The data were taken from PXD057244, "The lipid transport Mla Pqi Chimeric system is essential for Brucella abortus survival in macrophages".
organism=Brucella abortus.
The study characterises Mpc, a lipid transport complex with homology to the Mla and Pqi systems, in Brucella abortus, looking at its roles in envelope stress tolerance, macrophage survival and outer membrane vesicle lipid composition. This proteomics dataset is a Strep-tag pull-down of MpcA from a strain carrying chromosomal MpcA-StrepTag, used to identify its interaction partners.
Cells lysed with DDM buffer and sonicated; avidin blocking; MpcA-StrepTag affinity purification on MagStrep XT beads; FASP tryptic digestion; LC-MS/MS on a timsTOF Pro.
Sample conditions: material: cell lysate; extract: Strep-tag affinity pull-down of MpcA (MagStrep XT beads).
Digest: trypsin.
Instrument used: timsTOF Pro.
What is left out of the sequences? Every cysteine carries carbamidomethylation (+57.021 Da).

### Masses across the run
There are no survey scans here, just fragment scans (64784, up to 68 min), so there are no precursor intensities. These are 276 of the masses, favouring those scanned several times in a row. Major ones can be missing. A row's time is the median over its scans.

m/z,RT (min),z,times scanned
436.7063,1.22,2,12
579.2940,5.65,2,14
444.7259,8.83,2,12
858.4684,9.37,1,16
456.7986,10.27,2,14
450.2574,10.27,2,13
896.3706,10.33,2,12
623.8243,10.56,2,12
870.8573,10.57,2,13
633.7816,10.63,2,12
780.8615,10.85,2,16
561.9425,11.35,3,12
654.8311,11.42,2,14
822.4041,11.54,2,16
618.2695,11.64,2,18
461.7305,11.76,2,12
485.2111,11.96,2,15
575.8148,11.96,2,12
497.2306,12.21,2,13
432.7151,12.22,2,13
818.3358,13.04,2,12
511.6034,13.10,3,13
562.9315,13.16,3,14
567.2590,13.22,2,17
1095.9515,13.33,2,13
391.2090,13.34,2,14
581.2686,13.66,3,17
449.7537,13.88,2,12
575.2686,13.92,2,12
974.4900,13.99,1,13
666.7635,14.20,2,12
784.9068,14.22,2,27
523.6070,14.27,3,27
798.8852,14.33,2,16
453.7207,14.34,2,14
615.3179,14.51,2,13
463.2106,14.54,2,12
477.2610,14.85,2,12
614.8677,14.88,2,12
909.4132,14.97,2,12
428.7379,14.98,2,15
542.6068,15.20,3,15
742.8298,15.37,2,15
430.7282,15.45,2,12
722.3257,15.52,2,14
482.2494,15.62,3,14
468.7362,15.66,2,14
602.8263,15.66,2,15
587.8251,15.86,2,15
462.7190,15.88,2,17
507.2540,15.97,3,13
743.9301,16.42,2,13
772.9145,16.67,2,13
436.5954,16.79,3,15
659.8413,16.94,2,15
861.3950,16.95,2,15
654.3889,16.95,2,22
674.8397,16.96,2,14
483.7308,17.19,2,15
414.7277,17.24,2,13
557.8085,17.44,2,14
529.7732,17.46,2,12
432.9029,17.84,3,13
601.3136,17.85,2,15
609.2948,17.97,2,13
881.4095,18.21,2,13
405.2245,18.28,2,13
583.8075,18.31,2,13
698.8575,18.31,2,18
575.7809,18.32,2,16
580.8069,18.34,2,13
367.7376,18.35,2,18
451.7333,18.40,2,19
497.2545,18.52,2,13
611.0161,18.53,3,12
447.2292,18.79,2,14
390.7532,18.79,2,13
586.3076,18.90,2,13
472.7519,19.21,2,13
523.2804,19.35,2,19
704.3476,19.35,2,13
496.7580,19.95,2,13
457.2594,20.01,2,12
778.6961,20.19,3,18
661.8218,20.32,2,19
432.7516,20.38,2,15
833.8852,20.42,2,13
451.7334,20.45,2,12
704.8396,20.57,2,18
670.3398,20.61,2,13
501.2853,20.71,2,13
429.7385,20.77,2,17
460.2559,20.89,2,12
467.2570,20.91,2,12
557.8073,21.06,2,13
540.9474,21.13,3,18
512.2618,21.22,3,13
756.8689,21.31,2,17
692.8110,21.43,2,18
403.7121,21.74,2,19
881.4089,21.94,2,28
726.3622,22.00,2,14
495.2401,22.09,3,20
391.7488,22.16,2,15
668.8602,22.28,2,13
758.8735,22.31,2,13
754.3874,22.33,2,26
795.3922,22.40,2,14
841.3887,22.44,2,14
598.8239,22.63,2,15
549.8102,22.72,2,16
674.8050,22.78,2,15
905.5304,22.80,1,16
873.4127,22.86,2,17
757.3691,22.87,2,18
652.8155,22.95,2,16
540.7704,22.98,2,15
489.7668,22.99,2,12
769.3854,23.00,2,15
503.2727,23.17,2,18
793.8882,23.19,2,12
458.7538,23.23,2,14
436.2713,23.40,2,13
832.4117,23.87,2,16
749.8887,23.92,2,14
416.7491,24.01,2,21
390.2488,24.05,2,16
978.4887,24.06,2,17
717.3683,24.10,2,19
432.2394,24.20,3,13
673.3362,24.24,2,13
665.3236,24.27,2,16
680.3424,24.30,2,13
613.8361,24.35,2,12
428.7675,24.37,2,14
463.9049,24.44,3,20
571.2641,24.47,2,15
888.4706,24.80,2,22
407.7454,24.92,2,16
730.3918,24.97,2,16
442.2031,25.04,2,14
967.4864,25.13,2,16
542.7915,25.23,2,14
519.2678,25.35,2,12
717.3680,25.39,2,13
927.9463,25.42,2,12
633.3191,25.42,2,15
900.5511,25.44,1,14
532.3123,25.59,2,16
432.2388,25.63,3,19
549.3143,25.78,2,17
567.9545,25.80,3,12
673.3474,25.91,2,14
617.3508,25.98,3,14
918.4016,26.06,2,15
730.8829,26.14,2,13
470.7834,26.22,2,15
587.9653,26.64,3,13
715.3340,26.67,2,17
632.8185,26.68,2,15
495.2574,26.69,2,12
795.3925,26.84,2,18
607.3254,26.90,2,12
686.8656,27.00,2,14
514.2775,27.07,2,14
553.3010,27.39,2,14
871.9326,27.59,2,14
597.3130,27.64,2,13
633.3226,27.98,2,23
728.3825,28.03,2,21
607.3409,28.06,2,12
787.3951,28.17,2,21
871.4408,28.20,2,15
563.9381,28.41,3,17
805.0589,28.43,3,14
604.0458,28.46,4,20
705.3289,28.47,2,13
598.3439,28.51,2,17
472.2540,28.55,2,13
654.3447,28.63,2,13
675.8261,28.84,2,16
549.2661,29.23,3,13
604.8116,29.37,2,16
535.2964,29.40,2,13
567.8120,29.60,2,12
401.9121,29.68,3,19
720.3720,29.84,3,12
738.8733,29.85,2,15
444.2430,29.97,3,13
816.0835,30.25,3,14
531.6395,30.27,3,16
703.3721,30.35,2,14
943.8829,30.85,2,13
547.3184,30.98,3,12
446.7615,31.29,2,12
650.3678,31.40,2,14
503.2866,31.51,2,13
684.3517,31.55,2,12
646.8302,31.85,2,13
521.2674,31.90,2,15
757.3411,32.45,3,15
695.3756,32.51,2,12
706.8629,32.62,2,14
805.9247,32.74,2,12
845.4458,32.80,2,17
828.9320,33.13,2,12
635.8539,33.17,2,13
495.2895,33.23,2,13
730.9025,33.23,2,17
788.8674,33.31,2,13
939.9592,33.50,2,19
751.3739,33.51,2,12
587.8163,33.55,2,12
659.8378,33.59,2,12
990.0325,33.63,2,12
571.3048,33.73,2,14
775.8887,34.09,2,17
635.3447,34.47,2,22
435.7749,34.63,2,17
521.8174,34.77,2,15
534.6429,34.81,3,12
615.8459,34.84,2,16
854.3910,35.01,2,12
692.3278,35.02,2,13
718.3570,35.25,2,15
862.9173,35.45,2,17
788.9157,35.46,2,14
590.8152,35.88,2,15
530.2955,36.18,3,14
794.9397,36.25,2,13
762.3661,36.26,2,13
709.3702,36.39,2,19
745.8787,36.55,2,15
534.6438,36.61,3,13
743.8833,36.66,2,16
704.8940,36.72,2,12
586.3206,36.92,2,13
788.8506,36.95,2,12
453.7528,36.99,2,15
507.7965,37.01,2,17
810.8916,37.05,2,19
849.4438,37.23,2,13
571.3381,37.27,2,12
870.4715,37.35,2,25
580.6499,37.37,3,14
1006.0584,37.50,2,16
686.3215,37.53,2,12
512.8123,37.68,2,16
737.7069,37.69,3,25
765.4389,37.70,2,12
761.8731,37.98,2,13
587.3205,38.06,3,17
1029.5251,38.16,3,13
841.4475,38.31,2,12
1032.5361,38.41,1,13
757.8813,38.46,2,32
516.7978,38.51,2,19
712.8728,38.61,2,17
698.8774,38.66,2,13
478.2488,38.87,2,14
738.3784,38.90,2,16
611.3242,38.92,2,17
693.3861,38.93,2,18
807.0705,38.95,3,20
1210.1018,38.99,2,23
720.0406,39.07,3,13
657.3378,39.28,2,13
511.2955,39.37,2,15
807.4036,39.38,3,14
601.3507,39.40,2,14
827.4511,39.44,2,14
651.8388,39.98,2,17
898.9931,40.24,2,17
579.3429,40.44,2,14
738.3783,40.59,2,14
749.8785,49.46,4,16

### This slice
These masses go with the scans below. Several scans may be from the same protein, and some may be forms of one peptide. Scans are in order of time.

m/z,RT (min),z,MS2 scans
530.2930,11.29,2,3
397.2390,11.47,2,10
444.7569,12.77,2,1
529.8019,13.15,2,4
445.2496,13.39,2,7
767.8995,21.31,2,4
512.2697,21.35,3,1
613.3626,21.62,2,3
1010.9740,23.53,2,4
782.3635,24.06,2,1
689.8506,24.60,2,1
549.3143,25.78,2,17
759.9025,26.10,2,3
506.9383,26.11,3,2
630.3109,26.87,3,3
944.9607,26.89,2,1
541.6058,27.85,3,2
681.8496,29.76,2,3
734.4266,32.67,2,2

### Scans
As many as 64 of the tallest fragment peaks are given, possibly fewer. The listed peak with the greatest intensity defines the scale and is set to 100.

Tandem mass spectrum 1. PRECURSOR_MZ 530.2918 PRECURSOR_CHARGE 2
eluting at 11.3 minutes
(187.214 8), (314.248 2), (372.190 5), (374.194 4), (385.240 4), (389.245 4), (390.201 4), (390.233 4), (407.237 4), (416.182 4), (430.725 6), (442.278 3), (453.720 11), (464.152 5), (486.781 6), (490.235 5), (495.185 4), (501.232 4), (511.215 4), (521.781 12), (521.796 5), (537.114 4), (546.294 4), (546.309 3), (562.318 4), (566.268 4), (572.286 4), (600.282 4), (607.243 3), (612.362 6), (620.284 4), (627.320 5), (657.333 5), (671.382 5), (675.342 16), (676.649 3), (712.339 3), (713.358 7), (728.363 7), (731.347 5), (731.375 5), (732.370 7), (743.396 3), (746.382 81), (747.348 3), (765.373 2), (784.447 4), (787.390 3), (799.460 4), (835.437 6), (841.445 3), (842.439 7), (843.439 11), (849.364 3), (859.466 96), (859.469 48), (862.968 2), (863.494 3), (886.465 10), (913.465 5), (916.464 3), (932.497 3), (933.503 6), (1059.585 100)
Peaks accounted for:
m/z 390.20: y3
m/z 546.29: y4
m/z 675.34: y5
m/z 746.38: y6
m/z 859.47: y7
m/z 486.78: y8(2+)
m/z 385.24: b4
m/z 784.45: b7
m/z 913.47: b8
m/z 372.19: y3-H2O
m/z 657.33: y5-H2O
m/z 728.36: y6-H2O
m/z 841.45: y7-H2O
m/z 842.44: y7-NH3
m/z 521.78: prec-NH3(2+)
m/z 1059.59: prec
Best match: SILAERNEK - 99%

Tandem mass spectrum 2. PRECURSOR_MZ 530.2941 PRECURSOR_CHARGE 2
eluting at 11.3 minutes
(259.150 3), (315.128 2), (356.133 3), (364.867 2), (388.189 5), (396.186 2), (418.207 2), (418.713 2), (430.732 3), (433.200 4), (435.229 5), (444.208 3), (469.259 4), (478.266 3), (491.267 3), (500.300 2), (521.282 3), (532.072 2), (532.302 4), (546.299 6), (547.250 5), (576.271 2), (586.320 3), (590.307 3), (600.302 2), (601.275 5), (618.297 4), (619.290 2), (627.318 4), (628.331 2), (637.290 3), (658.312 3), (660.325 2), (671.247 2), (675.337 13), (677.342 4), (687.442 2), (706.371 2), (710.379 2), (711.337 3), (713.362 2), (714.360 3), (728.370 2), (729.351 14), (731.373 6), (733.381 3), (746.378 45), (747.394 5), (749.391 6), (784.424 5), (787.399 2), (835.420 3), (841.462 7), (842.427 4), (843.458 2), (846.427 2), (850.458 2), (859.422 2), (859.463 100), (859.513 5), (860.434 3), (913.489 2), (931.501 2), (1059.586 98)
The same precursor as scan 1 and at about the same time. The peaks in common include that scan's y4, y5, y6 and y7.
Peaks accounted for:
m/z 546.30: y4
m/z 675.34: y5
m/z 746.38: y6
m/z 859.46: y7
m/z 784.42: b7
m/z 913.49: b8
m/z 658.31: y5-NH3
m/z 728.37: y6-H2O
m/z 729.35: y6-NH3
m/z 841.46: y7-H2O
m/z 842.43: y7-NH3
m/z 478.27: y8-NH3(2+)
m/z 521.28: prec-H2O(2+)
Best match: SILAERNEK - 99%

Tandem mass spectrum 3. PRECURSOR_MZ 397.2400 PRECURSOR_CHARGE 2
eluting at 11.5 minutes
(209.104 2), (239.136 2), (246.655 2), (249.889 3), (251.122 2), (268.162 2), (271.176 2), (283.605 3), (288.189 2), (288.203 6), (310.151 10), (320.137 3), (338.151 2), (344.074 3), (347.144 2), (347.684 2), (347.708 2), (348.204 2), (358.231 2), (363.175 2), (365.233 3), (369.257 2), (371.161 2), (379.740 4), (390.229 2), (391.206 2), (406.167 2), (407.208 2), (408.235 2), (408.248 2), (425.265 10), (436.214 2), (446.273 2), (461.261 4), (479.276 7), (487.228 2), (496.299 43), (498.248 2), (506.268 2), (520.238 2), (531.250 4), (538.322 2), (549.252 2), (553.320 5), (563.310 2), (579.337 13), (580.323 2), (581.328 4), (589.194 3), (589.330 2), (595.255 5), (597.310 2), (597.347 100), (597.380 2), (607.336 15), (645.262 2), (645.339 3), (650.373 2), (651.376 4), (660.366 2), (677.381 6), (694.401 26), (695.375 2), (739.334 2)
Peaks accounted for:
m/z 288.20: y2
m/z 425.27: y3
m/z 496.30: y4
m/z 597.35: y5
m/z 694.40: y6
m/z 347.71: y6(2+)
m/z 506.27: b5
m/z 271.18: y2-NH3
m/z 408.24: y3-NH3
m/z 479.28: y4-NH3
m/z 579.34: y5-H2O
m/z 580.32: y5-NH3
m/z 677.38: y6-NH3
m/z 209.10: int. AH
m/z 310.15: int. TAH
Best match: VPTAHLR - 99%

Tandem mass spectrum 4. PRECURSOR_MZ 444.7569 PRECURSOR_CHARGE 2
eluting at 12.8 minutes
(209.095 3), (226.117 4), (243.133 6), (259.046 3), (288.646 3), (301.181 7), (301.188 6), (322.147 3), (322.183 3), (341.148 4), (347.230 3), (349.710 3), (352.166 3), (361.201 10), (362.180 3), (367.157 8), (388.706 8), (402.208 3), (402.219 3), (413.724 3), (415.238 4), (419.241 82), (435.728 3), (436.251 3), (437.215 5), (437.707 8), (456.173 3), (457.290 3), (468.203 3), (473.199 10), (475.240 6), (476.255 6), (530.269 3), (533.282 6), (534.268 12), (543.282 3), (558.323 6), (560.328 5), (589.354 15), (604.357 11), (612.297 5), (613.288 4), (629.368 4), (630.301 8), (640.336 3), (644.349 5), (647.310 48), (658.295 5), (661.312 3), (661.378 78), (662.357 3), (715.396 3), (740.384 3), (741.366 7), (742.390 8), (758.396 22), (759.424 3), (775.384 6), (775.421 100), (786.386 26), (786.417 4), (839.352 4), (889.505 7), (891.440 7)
Peaks accounted for:
m/z 301.19: y3
m/z 457.29: y4
m/z 604.36: y5
m/z 661.38: y6
m/z 775.42: y7
m/z 742.39: b7
m/z 644.35: y6-NH3
m/z 758.40: y7-NH3
m/z 436.25: prec-NH3(2+)
m/z 361.20: int. GFR
m/z 475.24: int. NGFR
Best match: INGFRPGK - 99%

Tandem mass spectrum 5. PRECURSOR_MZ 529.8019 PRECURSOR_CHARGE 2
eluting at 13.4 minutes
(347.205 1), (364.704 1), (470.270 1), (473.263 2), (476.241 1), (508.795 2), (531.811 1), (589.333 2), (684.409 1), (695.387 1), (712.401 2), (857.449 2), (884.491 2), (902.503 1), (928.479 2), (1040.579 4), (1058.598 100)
Peaks accounted for:
m/z 347.21: y3
m/z 476.24: y4
m/z 589.33: y5
m/z 473.26: y8(2+)
m/z 470.27: b4
m/z 712.40: b6
m/z 884.49: b8
m/z 364.70: y6-NH3(2+)
m/z 857.45: y7-NH3
m/z 928.48: y8-NH3
m/z 684.41: a6
m/z 1058.60: prec
Best match: LAERLETAR - 90%

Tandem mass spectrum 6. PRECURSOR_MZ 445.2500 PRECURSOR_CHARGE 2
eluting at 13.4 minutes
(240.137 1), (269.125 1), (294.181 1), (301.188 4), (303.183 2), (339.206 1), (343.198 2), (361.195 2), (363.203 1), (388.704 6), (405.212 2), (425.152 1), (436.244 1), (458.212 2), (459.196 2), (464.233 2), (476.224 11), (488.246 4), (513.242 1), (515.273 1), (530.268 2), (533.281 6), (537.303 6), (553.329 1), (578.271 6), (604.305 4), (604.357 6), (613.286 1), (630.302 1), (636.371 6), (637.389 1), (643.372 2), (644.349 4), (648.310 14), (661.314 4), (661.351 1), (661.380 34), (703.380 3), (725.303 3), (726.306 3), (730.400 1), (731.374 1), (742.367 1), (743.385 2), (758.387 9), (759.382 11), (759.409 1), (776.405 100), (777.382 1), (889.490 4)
Relative to scan 4, the neutral mass is about 0.99 Da heavier. The peaks in common include scan 4's y3, y5 and y6. Moved by the same mass: scan 4's b7 to 743.39, y7 to 776.41.
Peaks accounted for:
m/z 301.19: y3
m/z 604.36: y5
m/z 661.38: y6
m/z 776.41: y7
m/z 388.70: y7(2+)
m/z 743.39: b7
m/z 644.35: y6-NH3
m/z 759.38: y7-NH3
m/z 436.24: prec-H2O(2+)
m/z 889.49: prec
m/z 476.22: int. N(+0.98)GFR
Best match: IN(+0.98)GFRPGK - 99%

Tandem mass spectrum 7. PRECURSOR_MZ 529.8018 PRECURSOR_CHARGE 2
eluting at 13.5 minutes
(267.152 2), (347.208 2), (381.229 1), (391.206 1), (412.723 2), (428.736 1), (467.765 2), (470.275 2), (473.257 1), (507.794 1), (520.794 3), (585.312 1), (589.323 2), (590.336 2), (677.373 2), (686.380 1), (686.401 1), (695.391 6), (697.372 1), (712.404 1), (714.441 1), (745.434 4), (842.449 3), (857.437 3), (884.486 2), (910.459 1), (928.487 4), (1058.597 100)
Same precursor as scan 5 and at about the same time. Recurring here: that scan's b4, b6, b8, y3, y5 and y8(2+).
Peaks accounted for:
m/z 347.21: y3
m/z 589.32: y5
m/z 745.43: y6
m/z 473.26: y8(2+)
m/z 470.28: b4
m/z 712.40: b6
m/z 884.49: b8
m/z 857.44: y7-NH3
m/z 428.74: y7-H2O(2+)
m/z 928.49: y8-NH3
m/z 520.79: prec-H2O(2+)
m/z 1058.60: prec
Best match: LAERLETAR - 99%

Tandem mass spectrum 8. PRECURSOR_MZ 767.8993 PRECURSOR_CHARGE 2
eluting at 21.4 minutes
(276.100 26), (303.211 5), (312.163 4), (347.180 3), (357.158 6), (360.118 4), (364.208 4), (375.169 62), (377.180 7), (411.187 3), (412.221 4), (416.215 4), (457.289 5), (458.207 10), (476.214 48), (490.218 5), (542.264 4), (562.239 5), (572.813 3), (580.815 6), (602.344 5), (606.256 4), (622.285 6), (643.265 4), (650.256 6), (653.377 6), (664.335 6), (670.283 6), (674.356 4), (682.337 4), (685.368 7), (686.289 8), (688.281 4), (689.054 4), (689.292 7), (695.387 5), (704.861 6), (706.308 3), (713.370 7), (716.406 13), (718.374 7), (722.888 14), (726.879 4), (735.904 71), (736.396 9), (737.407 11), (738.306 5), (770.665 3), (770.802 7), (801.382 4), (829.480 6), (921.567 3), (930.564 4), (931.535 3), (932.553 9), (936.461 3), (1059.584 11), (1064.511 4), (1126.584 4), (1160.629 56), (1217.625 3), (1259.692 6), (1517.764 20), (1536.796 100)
Peaks accounted for:
m/z 303.21: y2
m/z 716.41: y6
m/z 829.48: y7
m/z 1059.58: y9
m/z 1160.63: y10
m/z 580.82: y10(2+)
m/z 1259.69: y11
m/z 276.10: b2
m/z 375.17: b3
m/z 476.21: b4
m/z 706.31: b6
m/z 685.37: y12-H2O(2+)
m/z 357.16: b3-H2O
m/z 412.22: b4-CH4SO
m/z 458.21: b4-H2O
m/z 689.29: b6-NH3
m/z 801.38: b7-H2O
m/z 347.18: a3
Best match: M(+15.99)QVTETLNEGLKR - 99%

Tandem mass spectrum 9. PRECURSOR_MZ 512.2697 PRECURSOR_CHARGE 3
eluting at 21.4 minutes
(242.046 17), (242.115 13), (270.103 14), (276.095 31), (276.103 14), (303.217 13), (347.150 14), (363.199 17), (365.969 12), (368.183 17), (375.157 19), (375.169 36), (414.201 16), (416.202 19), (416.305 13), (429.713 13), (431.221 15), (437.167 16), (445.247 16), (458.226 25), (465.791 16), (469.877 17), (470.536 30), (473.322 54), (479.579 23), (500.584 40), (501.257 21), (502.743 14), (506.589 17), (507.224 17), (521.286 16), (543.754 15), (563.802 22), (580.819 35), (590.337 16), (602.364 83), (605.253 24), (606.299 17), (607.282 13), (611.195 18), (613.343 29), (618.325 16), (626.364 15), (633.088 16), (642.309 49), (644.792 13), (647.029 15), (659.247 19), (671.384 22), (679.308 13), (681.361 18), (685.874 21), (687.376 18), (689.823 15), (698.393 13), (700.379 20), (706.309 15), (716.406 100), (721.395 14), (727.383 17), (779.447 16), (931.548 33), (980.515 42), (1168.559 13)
The same neutral mass as scan 8, in a different charge state and at about the same time. Recurring here: that scan's b2, b3, b6, y2, y6 and y10(2+).
Peaks accounted for:
m/z 303.22: y2
m/z 416.31: y3
m/z 473.32: y4
m/z 602.36: y5
m/z 716.41: y6
m/z 580.82: y10(2+)
m/z 276.10: b2
m/z 375.17: b3
m/z 605.25: b5
m/z 706.31: b6
m/z 698.39: y6-H2O
m/z 521.29: y9-H2O(2+)
m/z 685.87: y12-NH3(2+)
m/z 642.31: b6-CH4SO
m/z 506.59: prec-NH3(3+)
m/z 414.20: int. LNEG
m/z 458.23: int. QVTE
Best match: M(+15.99)QVTETLNEGLKR - 99%

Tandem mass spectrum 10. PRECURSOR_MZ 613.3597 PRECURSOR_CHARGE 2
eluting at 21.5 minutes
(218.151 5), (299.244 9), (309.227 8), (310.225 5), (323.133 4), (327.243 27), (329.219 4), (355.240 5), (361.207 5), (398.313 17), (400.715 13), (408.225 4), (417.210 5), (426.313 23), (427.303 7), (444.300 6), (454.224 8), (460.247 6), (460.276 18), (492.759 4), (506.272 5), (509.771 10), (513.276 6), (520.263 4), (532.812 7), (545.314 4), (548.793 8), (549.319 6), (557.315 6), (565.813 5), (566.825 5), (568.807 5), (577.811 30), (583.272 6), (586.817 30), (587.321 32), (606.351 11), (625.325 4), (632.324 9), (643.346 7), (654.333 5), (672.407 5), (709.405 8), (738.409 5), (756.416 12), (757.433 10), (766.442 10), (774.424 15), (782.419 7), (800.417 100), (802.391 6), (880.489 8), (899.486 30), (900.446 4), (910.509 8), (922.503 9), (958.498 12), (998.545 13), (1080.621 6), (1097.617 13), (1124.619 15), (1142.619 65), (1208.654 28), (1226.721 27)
Peaks accounted for:
m/z 218.15: y2
m/z 460.28: y4
m/z 632.32: y6
m/z 800.42: y8
m/z 400.72: y8(2+)
m/z 899.49: y9
m/z 998.55: y10
m/z 1097.62: y11
m/z 549.32: y11(2+)
m/z 327.24: b3
m/z 426.31: b4
m/z 766.44: b8
m/z 782.42: y8-H2O
m/z 309.23: b3-H2O
m/z 299.24: a3
m/z 398.31: a4
m/z 583.27: int. PAGDLE
Best match: KVVVPAGDLEAK - 99%

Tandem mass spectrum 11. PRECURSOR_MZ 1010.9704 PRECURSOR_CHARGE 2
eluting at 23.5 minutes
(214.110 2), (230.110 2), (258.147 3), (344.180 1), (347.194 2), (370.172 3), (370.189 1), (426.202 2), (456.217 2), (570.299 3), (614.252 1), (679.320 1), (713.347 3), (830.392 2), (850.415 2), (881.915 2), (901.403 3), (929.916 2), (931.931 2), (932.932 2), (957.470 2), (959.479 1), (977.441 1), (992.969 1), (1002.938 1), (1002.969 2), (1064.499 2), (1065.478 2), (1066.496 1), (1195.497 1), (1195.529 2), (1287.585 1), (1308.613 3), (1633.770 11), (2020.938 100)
Peaks accounted for:
m/z 347.19: y3
m/z 977.44: y8
m/z 1195.53: y10
m/z 1308.61: y11
m/z 1633.77: y14
m/z 931.93: y16(2+)
m/z 713.35: b7
m/z 957.47: b9
m/z 258.15: y2-H2O
m/z 830.39: y7-H2O
m/z 370.17: b4-H2O
m/z 2020.94: prec
Best match: SATQPEVIMSEDEKEAEK - 90%

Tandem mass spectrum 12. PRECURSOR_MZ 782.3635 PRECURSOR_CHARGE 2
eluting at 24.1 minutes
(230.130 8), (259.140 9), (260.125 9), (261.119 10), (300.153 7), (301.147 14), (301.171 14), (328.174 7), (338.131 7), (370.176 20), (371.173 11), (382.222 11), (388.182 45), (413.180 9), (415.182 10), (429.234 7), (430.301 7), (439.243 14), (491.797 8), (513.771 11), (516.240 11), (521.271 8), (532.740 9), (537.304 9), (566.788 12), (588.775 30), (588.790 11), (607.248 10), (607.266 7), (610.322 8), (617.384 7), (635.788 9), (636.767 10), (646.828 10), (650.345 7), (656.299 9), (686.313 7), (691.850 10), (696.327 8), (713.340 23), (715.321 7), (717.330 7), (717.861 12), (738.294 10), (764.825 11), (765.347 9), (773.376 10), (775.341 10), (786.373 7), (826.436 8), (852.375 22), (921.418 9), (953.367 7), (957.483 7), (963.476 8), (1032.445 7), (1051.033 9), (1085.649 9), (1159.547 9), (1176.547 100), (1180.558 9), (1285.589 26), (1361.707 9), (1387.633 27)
Relative to scan 11, this peptide measures about 457.21 Da lighter. The peaks in common include that scan's b7 and b9. Moved by the same mass: scan 11's y14 to 1176.55 (y10 here).
Peaks accounted for:
m/z 607.25: y5
m/z 738.29: y6
m/z 1176.55: y10
m/z 588.78: y10(2+)
m/z 260.13: b3
m/z 388.18: b4
m/z 713.34: b7
m/z 826.44: b8
m/z 957.48: b9
m/z 1387.63: y12-H2O
m/z 370.18: b4-H2O
m/z 696.33: b7-NH3
Best match: SATQPEVIMSEDEK - 90%

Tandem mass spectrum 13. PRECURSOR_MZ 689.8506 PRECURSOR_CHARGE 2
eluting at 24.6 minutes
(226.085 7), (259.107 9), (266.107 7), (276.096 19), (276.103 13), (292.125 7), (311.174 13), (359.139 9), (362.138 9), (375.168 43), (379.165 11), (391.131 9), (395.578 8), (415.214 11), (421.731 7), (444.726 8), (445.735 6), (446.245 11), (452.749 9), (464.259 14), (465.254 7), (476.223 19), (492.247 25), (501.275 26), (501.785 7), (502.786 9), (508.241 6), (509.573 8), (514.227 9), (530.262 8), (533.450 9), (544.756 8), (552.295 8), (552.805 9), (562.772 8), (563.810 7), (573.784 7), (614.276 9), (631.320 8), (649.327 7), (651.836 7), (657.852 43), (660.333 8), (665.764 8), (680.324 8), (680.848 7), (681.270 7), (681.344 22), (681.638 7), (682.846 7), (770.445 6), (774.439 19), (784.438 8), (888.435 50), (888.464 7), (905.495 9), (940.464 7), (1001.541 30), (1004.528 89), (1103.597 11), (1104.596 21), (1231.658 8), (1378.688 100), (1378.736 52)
Compared with scan 8, the neutral mass is about 156.10 Da lighter. Recurring here: scan 8's b2, b3 and b4. Moved by the same mass: scan 8's y10 to 1004.53 (y9 here), y11 to 1103.60 (y10 here).
Peaks accounted for:
m/z 774.44: y7
m/z 1004.53: y9
m/z 1103.60: y10
m/z 552.30: y10(2+)
m/z 1231.66: y11
m/z 276.10: b2
m/z 375.17: b3
m/z 476.22: b4
m/z 311.17: b3-CH4SO
m/z 657.85: prec-CH4SO(2+)
m/z 680.85: prec-H2O(2+)
m/z 681.34: prec-NH3(2+)
m/z 1378.69: prec
Best match: M(+15.99)QVTETLNEGLK - 90%

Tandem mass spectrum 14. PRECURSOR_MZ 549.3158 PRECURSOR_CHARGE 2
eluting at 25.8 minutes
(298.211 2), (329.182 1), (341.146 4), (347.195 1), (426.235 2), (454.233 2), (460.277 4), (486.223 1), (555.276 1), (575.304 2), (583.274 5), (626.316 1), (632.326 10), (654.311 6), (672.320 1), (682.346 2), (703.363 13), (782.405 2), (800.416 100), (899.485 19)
Compared with scan 10, this peptide measures about 128.09 Da lighter. Shared peaks include scan 10's y4, y6, y8 and y9.
Peaks accounted for:
m/z 347.20: y3
m/z 460.28: y4
m/z 575.30: y5
m/z 632.33: y6
m/z 703.36: y7
m/z 800.42: y8
m/z 899.49: y9
m/z 298.21: b3
m/z 329.18: y3-H2O
m/z 782.41: y8-H2O
m/z 341.15: int. PAGD
m/z 454.23: int. PAGDL
m/z 583.27: int. PAGDLE
Best match: VVVPAGDLEAK - 99%

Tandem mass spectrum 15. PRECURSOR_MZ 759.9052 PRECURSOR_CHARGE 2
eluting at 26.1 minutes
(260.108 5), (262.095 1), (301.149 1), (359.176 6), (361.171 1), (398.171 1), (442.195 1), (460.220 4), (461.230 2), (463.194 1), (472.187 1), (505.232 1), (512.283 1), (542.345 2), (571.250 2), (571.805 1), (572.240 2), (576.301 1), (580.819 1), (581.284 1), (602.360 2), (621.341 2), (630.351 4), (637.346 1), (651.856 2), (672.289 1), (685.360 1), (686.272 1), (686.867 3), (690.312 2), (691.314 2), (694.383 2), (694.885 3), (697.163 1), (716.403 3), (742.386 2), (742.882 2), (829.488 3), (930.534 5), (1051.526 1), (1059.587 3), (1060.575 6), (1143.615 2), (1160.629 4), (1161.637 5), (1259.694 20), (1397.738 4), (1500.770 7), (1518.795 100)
Compared with scan 8, the neutral mass is about 15.99 Da lighter. The peaks in common include scan 8's y6, y7, y9, y10, y10(2+) and y11. Shifted by that mass: scan 8's b2 to 260.11, b3 to 359.18, b4 to 460.22, b6 to 690.31.
Peaks accounted for:
m/z 602.36: y5
m/z 716.40: y6
m/z 829.49: y7
m/z 930.53: y8
m/z 1059.59: y9
m/z 1160.63: y10
m/z 580.82: y10(2+)
m/z 1259.69: y11
m/z 630.35: y11(2+)
m/z 694.38: y12(2+)
m/z 260.11: b2
m/z 359.18: b3
m/z 460.22: b4
m/z 690.31: b6
m/z 1143.62: y10-NH3
m/z 571.81: y10-H2O(2+)
m/z 621.34: y11-H2O(2+)
m/z 571.25: b5-H2O
m/z 572.24: b5-NH3
m/z 1518.80: prec
m/z 694.89: y12(2+) M+1
m/z 1161.64: y10 M+1
Best match: MQVTETLNEGLKR - 99%

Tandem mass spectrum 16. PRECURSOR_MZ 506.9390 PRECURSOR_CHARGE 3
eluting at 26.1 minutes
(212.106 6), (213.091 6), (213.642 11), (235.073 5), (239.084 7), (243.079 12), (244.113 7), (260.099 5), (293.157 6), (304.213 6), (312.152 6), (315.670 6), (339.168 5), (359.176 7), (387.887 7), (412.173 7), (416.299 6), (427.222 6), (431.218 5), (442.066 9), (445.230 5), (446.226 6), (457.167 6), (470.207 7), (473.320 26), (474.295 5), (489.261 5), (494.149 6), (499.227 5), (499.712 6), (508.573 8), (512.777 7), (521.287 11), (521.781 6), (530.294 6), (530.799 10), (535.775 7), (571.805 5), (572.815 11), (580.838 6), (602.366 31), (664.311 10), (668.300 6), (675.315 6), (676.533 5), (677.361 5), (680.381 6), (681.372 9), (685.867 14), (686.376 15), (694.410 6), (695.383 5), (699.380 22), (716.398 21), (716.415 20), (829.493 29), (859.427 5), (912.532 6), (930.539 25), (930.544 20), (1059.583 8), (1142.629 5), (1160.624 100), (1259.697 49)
The same neutral mass as scan 15, in a different charge state and at about the same time. Recurring here: that scan's b3, y5, y7, y8, y9, y10 and y11.
Peaks accounted for:
m/z 416.30: y3
m/z 473.32: y4
m/z 602.37: y5
m/z 829.49: y7
m/z 930.54: y8
m/z 1059.58: y9
m/z 530.29: y9(2+)
m/z 1160.62: y10
m/z 1259.70: y11
m/z 359.18: b3
m/z 699.38: y6-NH3
m/z 912.53: y8-H2O
m/z 521.29: y9-H2O(2+)
m/z 521.78: y9-NH3(2+)
m/z 1142.63: y10-H2O
m/z 685.87: y12-NH3(2+)
m/z 243.08: b2-NH3
m/z 431.22: int. VTET
m/z 445.23: int. TETL
Best match: MQVTETLNEGLKR - 99%

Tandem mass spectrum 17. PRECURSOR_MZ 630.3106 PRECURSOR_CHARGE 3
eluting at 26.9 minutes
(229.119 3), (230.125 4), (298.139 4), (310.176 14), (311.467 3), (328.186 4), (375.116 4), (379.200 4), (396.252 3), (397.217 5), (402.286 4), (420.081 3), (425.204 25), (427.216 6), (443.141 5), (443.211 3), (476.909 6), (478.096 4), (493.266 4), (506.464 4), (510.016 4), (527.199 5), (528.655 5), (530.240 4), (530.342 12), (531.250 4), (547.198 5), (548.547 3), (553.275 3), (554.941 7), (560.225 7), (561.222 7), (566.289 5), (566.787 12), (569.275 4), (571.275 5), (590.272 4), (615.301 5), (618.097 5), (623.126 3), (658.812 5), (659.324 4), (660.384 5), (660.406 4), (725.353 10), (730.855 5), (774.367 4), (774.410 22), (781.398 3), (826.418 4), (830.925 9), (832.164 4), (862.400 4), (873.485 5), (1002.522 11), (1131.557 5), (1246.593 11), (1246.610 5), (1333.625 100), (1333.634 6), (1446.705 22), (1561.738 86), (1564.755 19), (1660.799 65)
Peaks accounted for:
m/z 402.29: y3
m/z 530.34: y4
m/z 774.41: y6
m/z 873.49: y7
m/z 1002.52: y8
m/z 1131.56: y9
m/z 566.29: y9(2+)
m/z 1246.59: y10
m/z 1333.63: y11
m/z 1446.71: y12
m/z 1561.74: y13
m/z 1660.80: y14
m/z 229.12: b2
m/z 328.19: b3
m/z 443.21: b4
m/z 379.20: y6-NH3(2+)
m/z 658.81: y11-NH3(2+)
m/z 310.18: b3-H2O
m/z 425.20: b4-H2O
Best match: EVVDISDEEVDEQVKR - 99%

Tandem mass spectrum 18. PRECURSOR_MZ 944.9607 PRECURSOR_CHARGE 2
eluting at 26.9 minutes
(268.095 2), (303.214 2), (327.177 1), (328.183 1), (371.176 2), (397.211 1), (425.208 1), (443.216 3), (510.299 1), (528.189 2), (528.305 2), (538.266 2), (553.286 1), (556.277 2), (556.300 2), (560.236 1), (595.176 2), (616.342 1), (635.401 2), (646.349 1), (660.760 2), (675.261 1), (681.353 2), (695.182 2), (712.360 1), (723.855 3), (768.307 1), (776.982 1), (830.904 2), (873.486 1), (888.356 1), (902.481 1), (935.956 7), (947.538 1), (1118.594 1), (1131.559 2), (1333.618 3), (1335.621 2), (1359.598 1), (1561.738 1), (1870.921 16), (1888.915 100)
Same neutral mass as scan 17, in a different charge state and at about the same time. Recurring here: that scan's b3, b4, y7, y9, y11 and y13.
Peaks accounted for:
m/z 303.21: y2
m/z 873.49: y7
m/z 1131.56: y9
m/z 1333.62: y11
m/z 723.86: y12(2+)
m/z 1561.74: y13
m/z 830.90: y14(2+)
m/z 328.18: b3
m/z 443.22: b4
m/z 556.30: b5
m/z 1359.60: b12
m/z 425.21: b4-H2O
m/z 528.31: a5
m/z 935.96: prec-H2O(2+)
m/z 1888.92: prec
Best match: EVVDISDEEVDEQVKR - 99%

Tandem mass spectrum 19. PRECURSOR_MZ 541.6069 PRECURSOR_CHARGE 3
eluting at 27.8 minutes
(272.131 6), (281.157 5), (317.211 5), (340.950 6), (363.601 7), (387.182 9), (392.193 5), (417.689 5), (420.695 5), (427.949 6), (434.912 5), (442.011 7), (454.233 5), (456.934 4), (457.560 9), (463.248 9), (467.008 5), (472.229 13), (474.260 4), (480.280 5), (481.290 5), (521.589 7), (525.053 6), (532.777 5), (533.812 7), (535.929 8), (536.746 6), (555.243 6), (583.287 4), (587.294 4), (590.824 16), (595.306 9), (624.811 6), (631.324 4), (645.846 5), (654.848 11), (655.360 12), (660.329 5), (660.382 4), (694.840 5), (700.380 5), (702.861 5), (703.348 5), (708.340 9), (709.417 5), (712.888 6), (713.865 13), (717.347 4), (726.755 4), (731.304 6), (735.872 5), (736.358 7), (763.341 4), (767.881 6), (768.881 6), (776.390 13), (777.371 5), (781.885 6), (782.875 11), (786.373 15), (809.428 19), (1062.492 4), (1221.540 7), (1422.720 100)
Peaks accounted for:
m/z 480.28: y4
m/z 595.31: y5
m/z 809.43: y7
m/z 654.85: y11(2+)
m/z 1422.72: y12
m/z 776.39: y13(2+)
m/z 463.25: y4-NH3
m/z 645.85: y11-H2O(2+)
m/z 702.86: y12-H2O(2+)
m/z 703.35: y12-NH3(2+)
m/z 767.88: y13-NH3(2+)
m/z 535.93: prec-NH3(3+)
Best match: AENEDRVTIDYLGK - 90%

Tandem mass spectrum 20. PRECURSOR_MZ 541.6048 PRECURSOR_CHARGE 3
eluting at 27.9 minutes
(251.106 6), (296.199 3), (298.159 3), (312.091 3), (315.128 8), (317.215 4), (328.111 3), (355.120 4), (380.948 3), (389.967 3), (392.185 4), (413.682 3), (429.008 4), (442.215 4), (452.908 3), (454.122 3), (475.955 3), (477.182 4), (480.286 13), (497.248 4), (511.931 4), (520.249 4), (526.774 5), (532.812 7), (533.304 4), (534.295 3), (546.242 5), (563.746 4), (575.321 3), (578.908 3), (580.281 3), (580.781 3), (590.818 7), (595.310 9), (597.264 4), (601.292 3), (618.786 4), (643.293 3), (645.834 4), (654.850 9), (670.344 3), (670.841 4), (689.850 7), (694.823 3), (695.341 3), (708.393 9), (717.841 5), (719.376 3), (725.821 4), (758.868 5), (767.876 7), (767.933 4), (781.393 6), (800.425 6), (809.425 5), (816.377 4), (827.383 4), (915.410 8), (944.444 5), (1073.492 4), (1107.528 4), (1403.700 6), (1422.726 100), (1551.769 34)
Same precursor as scan 19 and at about the same time. Shared peaks include that scan's y4, y5, y7, y11(2+) and y12.
Peaks accounted for:
m/z 317.22: y3
m/z 480.29: y4
m/z 595.31: y5
m/z 298.16: y5(2+)
m/z 708.39: y6
m/z 809.43: y7
m/z 532.81: y9(2+)
m/z 654.85: y11(2+)
m/z 1422.73: y12
m/z 1551.77: y13
m/z 315.13: b3
m/z 915.41: b8
m/z 645.83: y11-H2O(2+)
m/z 767.88: y13-NH3(2+)
m/z 563.75: b10-NH3(2+)
m/z 392.19: int. IDY
Best match: AENEDRVTIDYLGK - 99%

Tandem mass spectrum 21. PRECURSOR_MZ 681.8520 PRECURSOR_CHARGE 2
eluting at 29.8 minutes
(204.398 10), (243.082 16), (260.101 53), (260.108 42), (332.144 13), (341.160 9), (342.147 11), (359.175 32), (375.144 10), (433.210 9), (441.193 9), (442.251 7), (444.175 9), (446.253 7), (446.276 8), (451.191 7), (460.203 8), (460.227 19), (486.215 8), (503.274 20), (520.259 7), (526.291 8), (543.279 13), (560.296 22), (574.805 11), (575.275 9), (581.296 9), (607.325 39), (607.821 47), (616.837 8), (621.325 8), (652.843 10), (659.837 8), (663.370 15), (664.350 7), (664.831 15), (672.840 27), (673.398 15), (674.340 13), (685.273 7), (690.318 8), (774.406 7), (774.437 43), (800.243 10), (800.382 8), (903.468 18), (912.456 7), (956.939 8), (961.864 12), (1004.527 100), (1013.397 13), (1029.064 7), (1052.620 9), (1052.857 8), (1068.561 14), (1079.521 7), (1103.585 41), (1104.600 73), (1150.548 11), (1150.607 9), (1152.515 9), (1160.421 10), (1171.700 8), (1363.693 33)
Relative to scan 13, the neutral mass is about 16.00 Da lighter. Shared peaks include that scan's y7, y9 and y10. Shifted by that mass: that scan's b2 to 260.11, b3 to 359.18, b4 to 460.23.
Peaks accounted for:
m/z 446.25: y4
m/z 560.30: y5
m/z 673.40: y6
m/z 774.44: y7
m/z 903.47: y8
m/z 1004.53: y9
m/z 1103.59: y10
m/z 260.11: b2
m/z 359.18: b3
m/z 460.23: b4
m/z 690.32: b6
m/z 543.28: y5-NH3
m/z 607.33: y11-H2O(2+)
m/z 607.82: y11-NH3(2+)
m/z 243.08: b2-NH3
m/z 341.16: b3-H2O
m/z 342.15: b3-NH3
m/z 672.84: prec-H2O(2+)
m/z 332.14: int. TET
Best match: MQVTETLNEGLK - 99%

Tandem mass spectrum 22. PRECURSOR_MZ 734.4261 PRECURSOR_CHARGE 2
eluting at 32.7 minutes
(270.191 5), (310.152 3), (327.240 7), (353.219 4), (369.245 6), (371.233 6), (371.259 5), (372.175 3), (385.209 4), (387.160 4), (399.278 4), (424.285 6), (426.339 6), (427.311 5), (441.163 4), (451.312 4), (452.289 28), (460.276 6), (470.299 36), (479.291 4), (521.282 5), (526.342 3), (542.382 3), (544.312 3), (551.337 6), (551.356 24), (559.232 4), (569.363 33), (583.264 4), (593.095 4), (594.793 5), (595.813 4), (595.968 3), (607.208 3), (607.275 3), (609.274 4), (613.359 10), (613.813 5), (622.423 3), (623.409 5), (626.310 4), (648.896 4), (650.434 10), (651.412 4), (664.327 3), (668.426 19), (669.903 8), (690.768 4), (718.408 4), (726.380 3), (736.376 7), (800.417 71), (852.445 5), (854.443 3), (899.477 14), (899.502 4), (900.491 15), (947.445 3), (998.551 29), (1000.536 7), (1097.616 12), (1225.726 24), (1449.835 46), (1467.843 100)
Against scan 10, this peptide measures about 242.13 Da heavier. The peaks in common include that scan's y4, y8, y9, y10 and y11. Shifted by that mass: that scan's b3 to 569.36 (b5 here).
Peaks accounted for:
m/z 460.28: y4
m/z 800.42: y8
m/z 899.48: y9
m/z 998.55: y10
m/z 1097.62: y11
m/z 1225.73: y12
m/z 613.36: y12(2+)
m/z 669.90: y13(2+)
m/z 371.23: b3
m/z 470.30: b4
m/z 569.36: b5
m/z 668.43: b6
m/z 353.22: b3-H2O
m/z 452.29: b4-H2O
m/z 551.36: b5-H2O
m/z 650.43: b6-H2O
m/z 651.41: b6-NH3
m/z 1467.84: prec
m/z 327.24: int. KVV
Best match: EIKVVVPAGDLEAK - 99%

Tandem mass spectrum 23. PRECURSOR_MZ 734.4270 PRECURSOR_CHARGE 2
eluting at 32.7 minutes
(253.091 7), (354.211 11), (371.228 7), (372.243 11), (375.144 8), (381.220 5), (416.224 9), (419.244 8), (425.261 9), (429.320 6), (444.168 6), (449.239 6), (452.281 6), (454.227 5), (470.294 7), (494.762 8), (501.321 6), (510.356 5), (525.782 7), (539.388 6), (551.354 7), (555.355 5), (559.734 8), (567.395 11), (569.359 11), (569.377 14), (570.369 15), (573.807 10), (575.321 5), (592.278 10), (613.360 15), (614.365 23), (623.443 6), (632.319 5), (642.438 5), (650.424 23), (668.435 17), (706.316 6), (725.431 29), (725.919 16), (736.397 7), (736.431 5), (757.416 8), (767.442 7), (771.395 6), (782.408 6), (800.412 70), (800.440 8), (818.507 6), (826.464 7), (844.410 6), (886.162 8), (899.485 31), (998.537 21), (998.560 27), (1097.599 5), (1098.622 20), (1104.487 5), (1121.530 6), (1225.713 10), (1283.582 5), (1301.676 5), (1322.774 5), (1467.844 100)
Same precursor as scan 22 and at about the same time. Recurring here: scan 22's b5, b6, y8, y9, y10, y11, y12 and y12(2+).
Peaks accounted for:
m/z 632.32: y6
m/z 800.41: y8
m/z 899.49: y9
m/z 998.56: y10
m/z 1097.60: y11
m/z 1225.71: y12
m/z 613.36: y12(2+)
m/z 371.23: b3
m/z 470.29: b4
m/z 569.36: b5
m/z 668.44: b6
m/z 782.41: y8-H2O
m/z 452.28: b4-H2O
m/z 551.35: b5-H2O
m/z 650.42: b6-H2O
m/z 818.51: b8-H2O
m/z 725.43: prec-H2O(2+)
m/z 725.92: prec-NH3(2+)
m/z 1467.84: prec
m/z 454.23: int. PAGDL
Best match: EIKVVVPAGDLEAK - 90%

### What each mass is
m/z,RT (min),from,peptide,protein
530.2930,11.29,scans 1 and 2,SILAERNEK,tig
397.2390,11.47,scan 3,VPTAHLR,tig
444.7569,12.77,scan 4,INGFRPGK,tig
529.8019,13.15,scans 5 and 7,LAERLETAR,tig
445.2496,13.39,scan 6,IN(+0.98)GFRPGK,tig
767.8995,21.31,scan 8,M(+15.99)QVTETLNEGLKR,tig
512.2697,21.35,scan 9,M(+15.99)QVTETLNEGLKR,tig
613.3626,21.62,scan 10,KVVVPAGDLEAK,tig
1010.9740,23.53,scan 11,SATQPEVIMSEDEKEAEK,tig
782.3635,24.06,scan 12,SATQPEVIMSEDEK,tig
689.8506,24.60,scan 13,M(+15.99)QVTETLNEGLK,tig
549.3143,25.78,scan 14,VVVPAGDLEAK,tig
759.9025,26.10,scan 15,MQVTETLNEGLKR,tig
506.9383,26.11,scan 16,MQVTETLNEGLKR,tig
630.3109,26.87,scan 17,EVVDISDEEVDEQVKR,tig
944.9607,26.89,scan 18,EVVDISDEEVDEQVKR,tig
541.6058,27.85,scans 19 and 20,AENEDRVTIDYLGK,tig
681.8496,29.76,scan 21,MQVTETLNEGLK,tig
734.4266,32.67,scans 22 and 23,EIKVVVPAGDLEAK,tig

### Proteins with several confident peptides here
- Scans 1, 2, 3, 4, 5, 6, 7, 8, 9, 10, 11, 12, 13, 14, 15, 16, 17, 18, 19, 20, 21, 22 and 23: 13 peptides of Trigger factor (tig, Q57DK9). These scans cover residues 1-36, 41-55, 77-103, 136-151 and 166-179 of its 471 residues.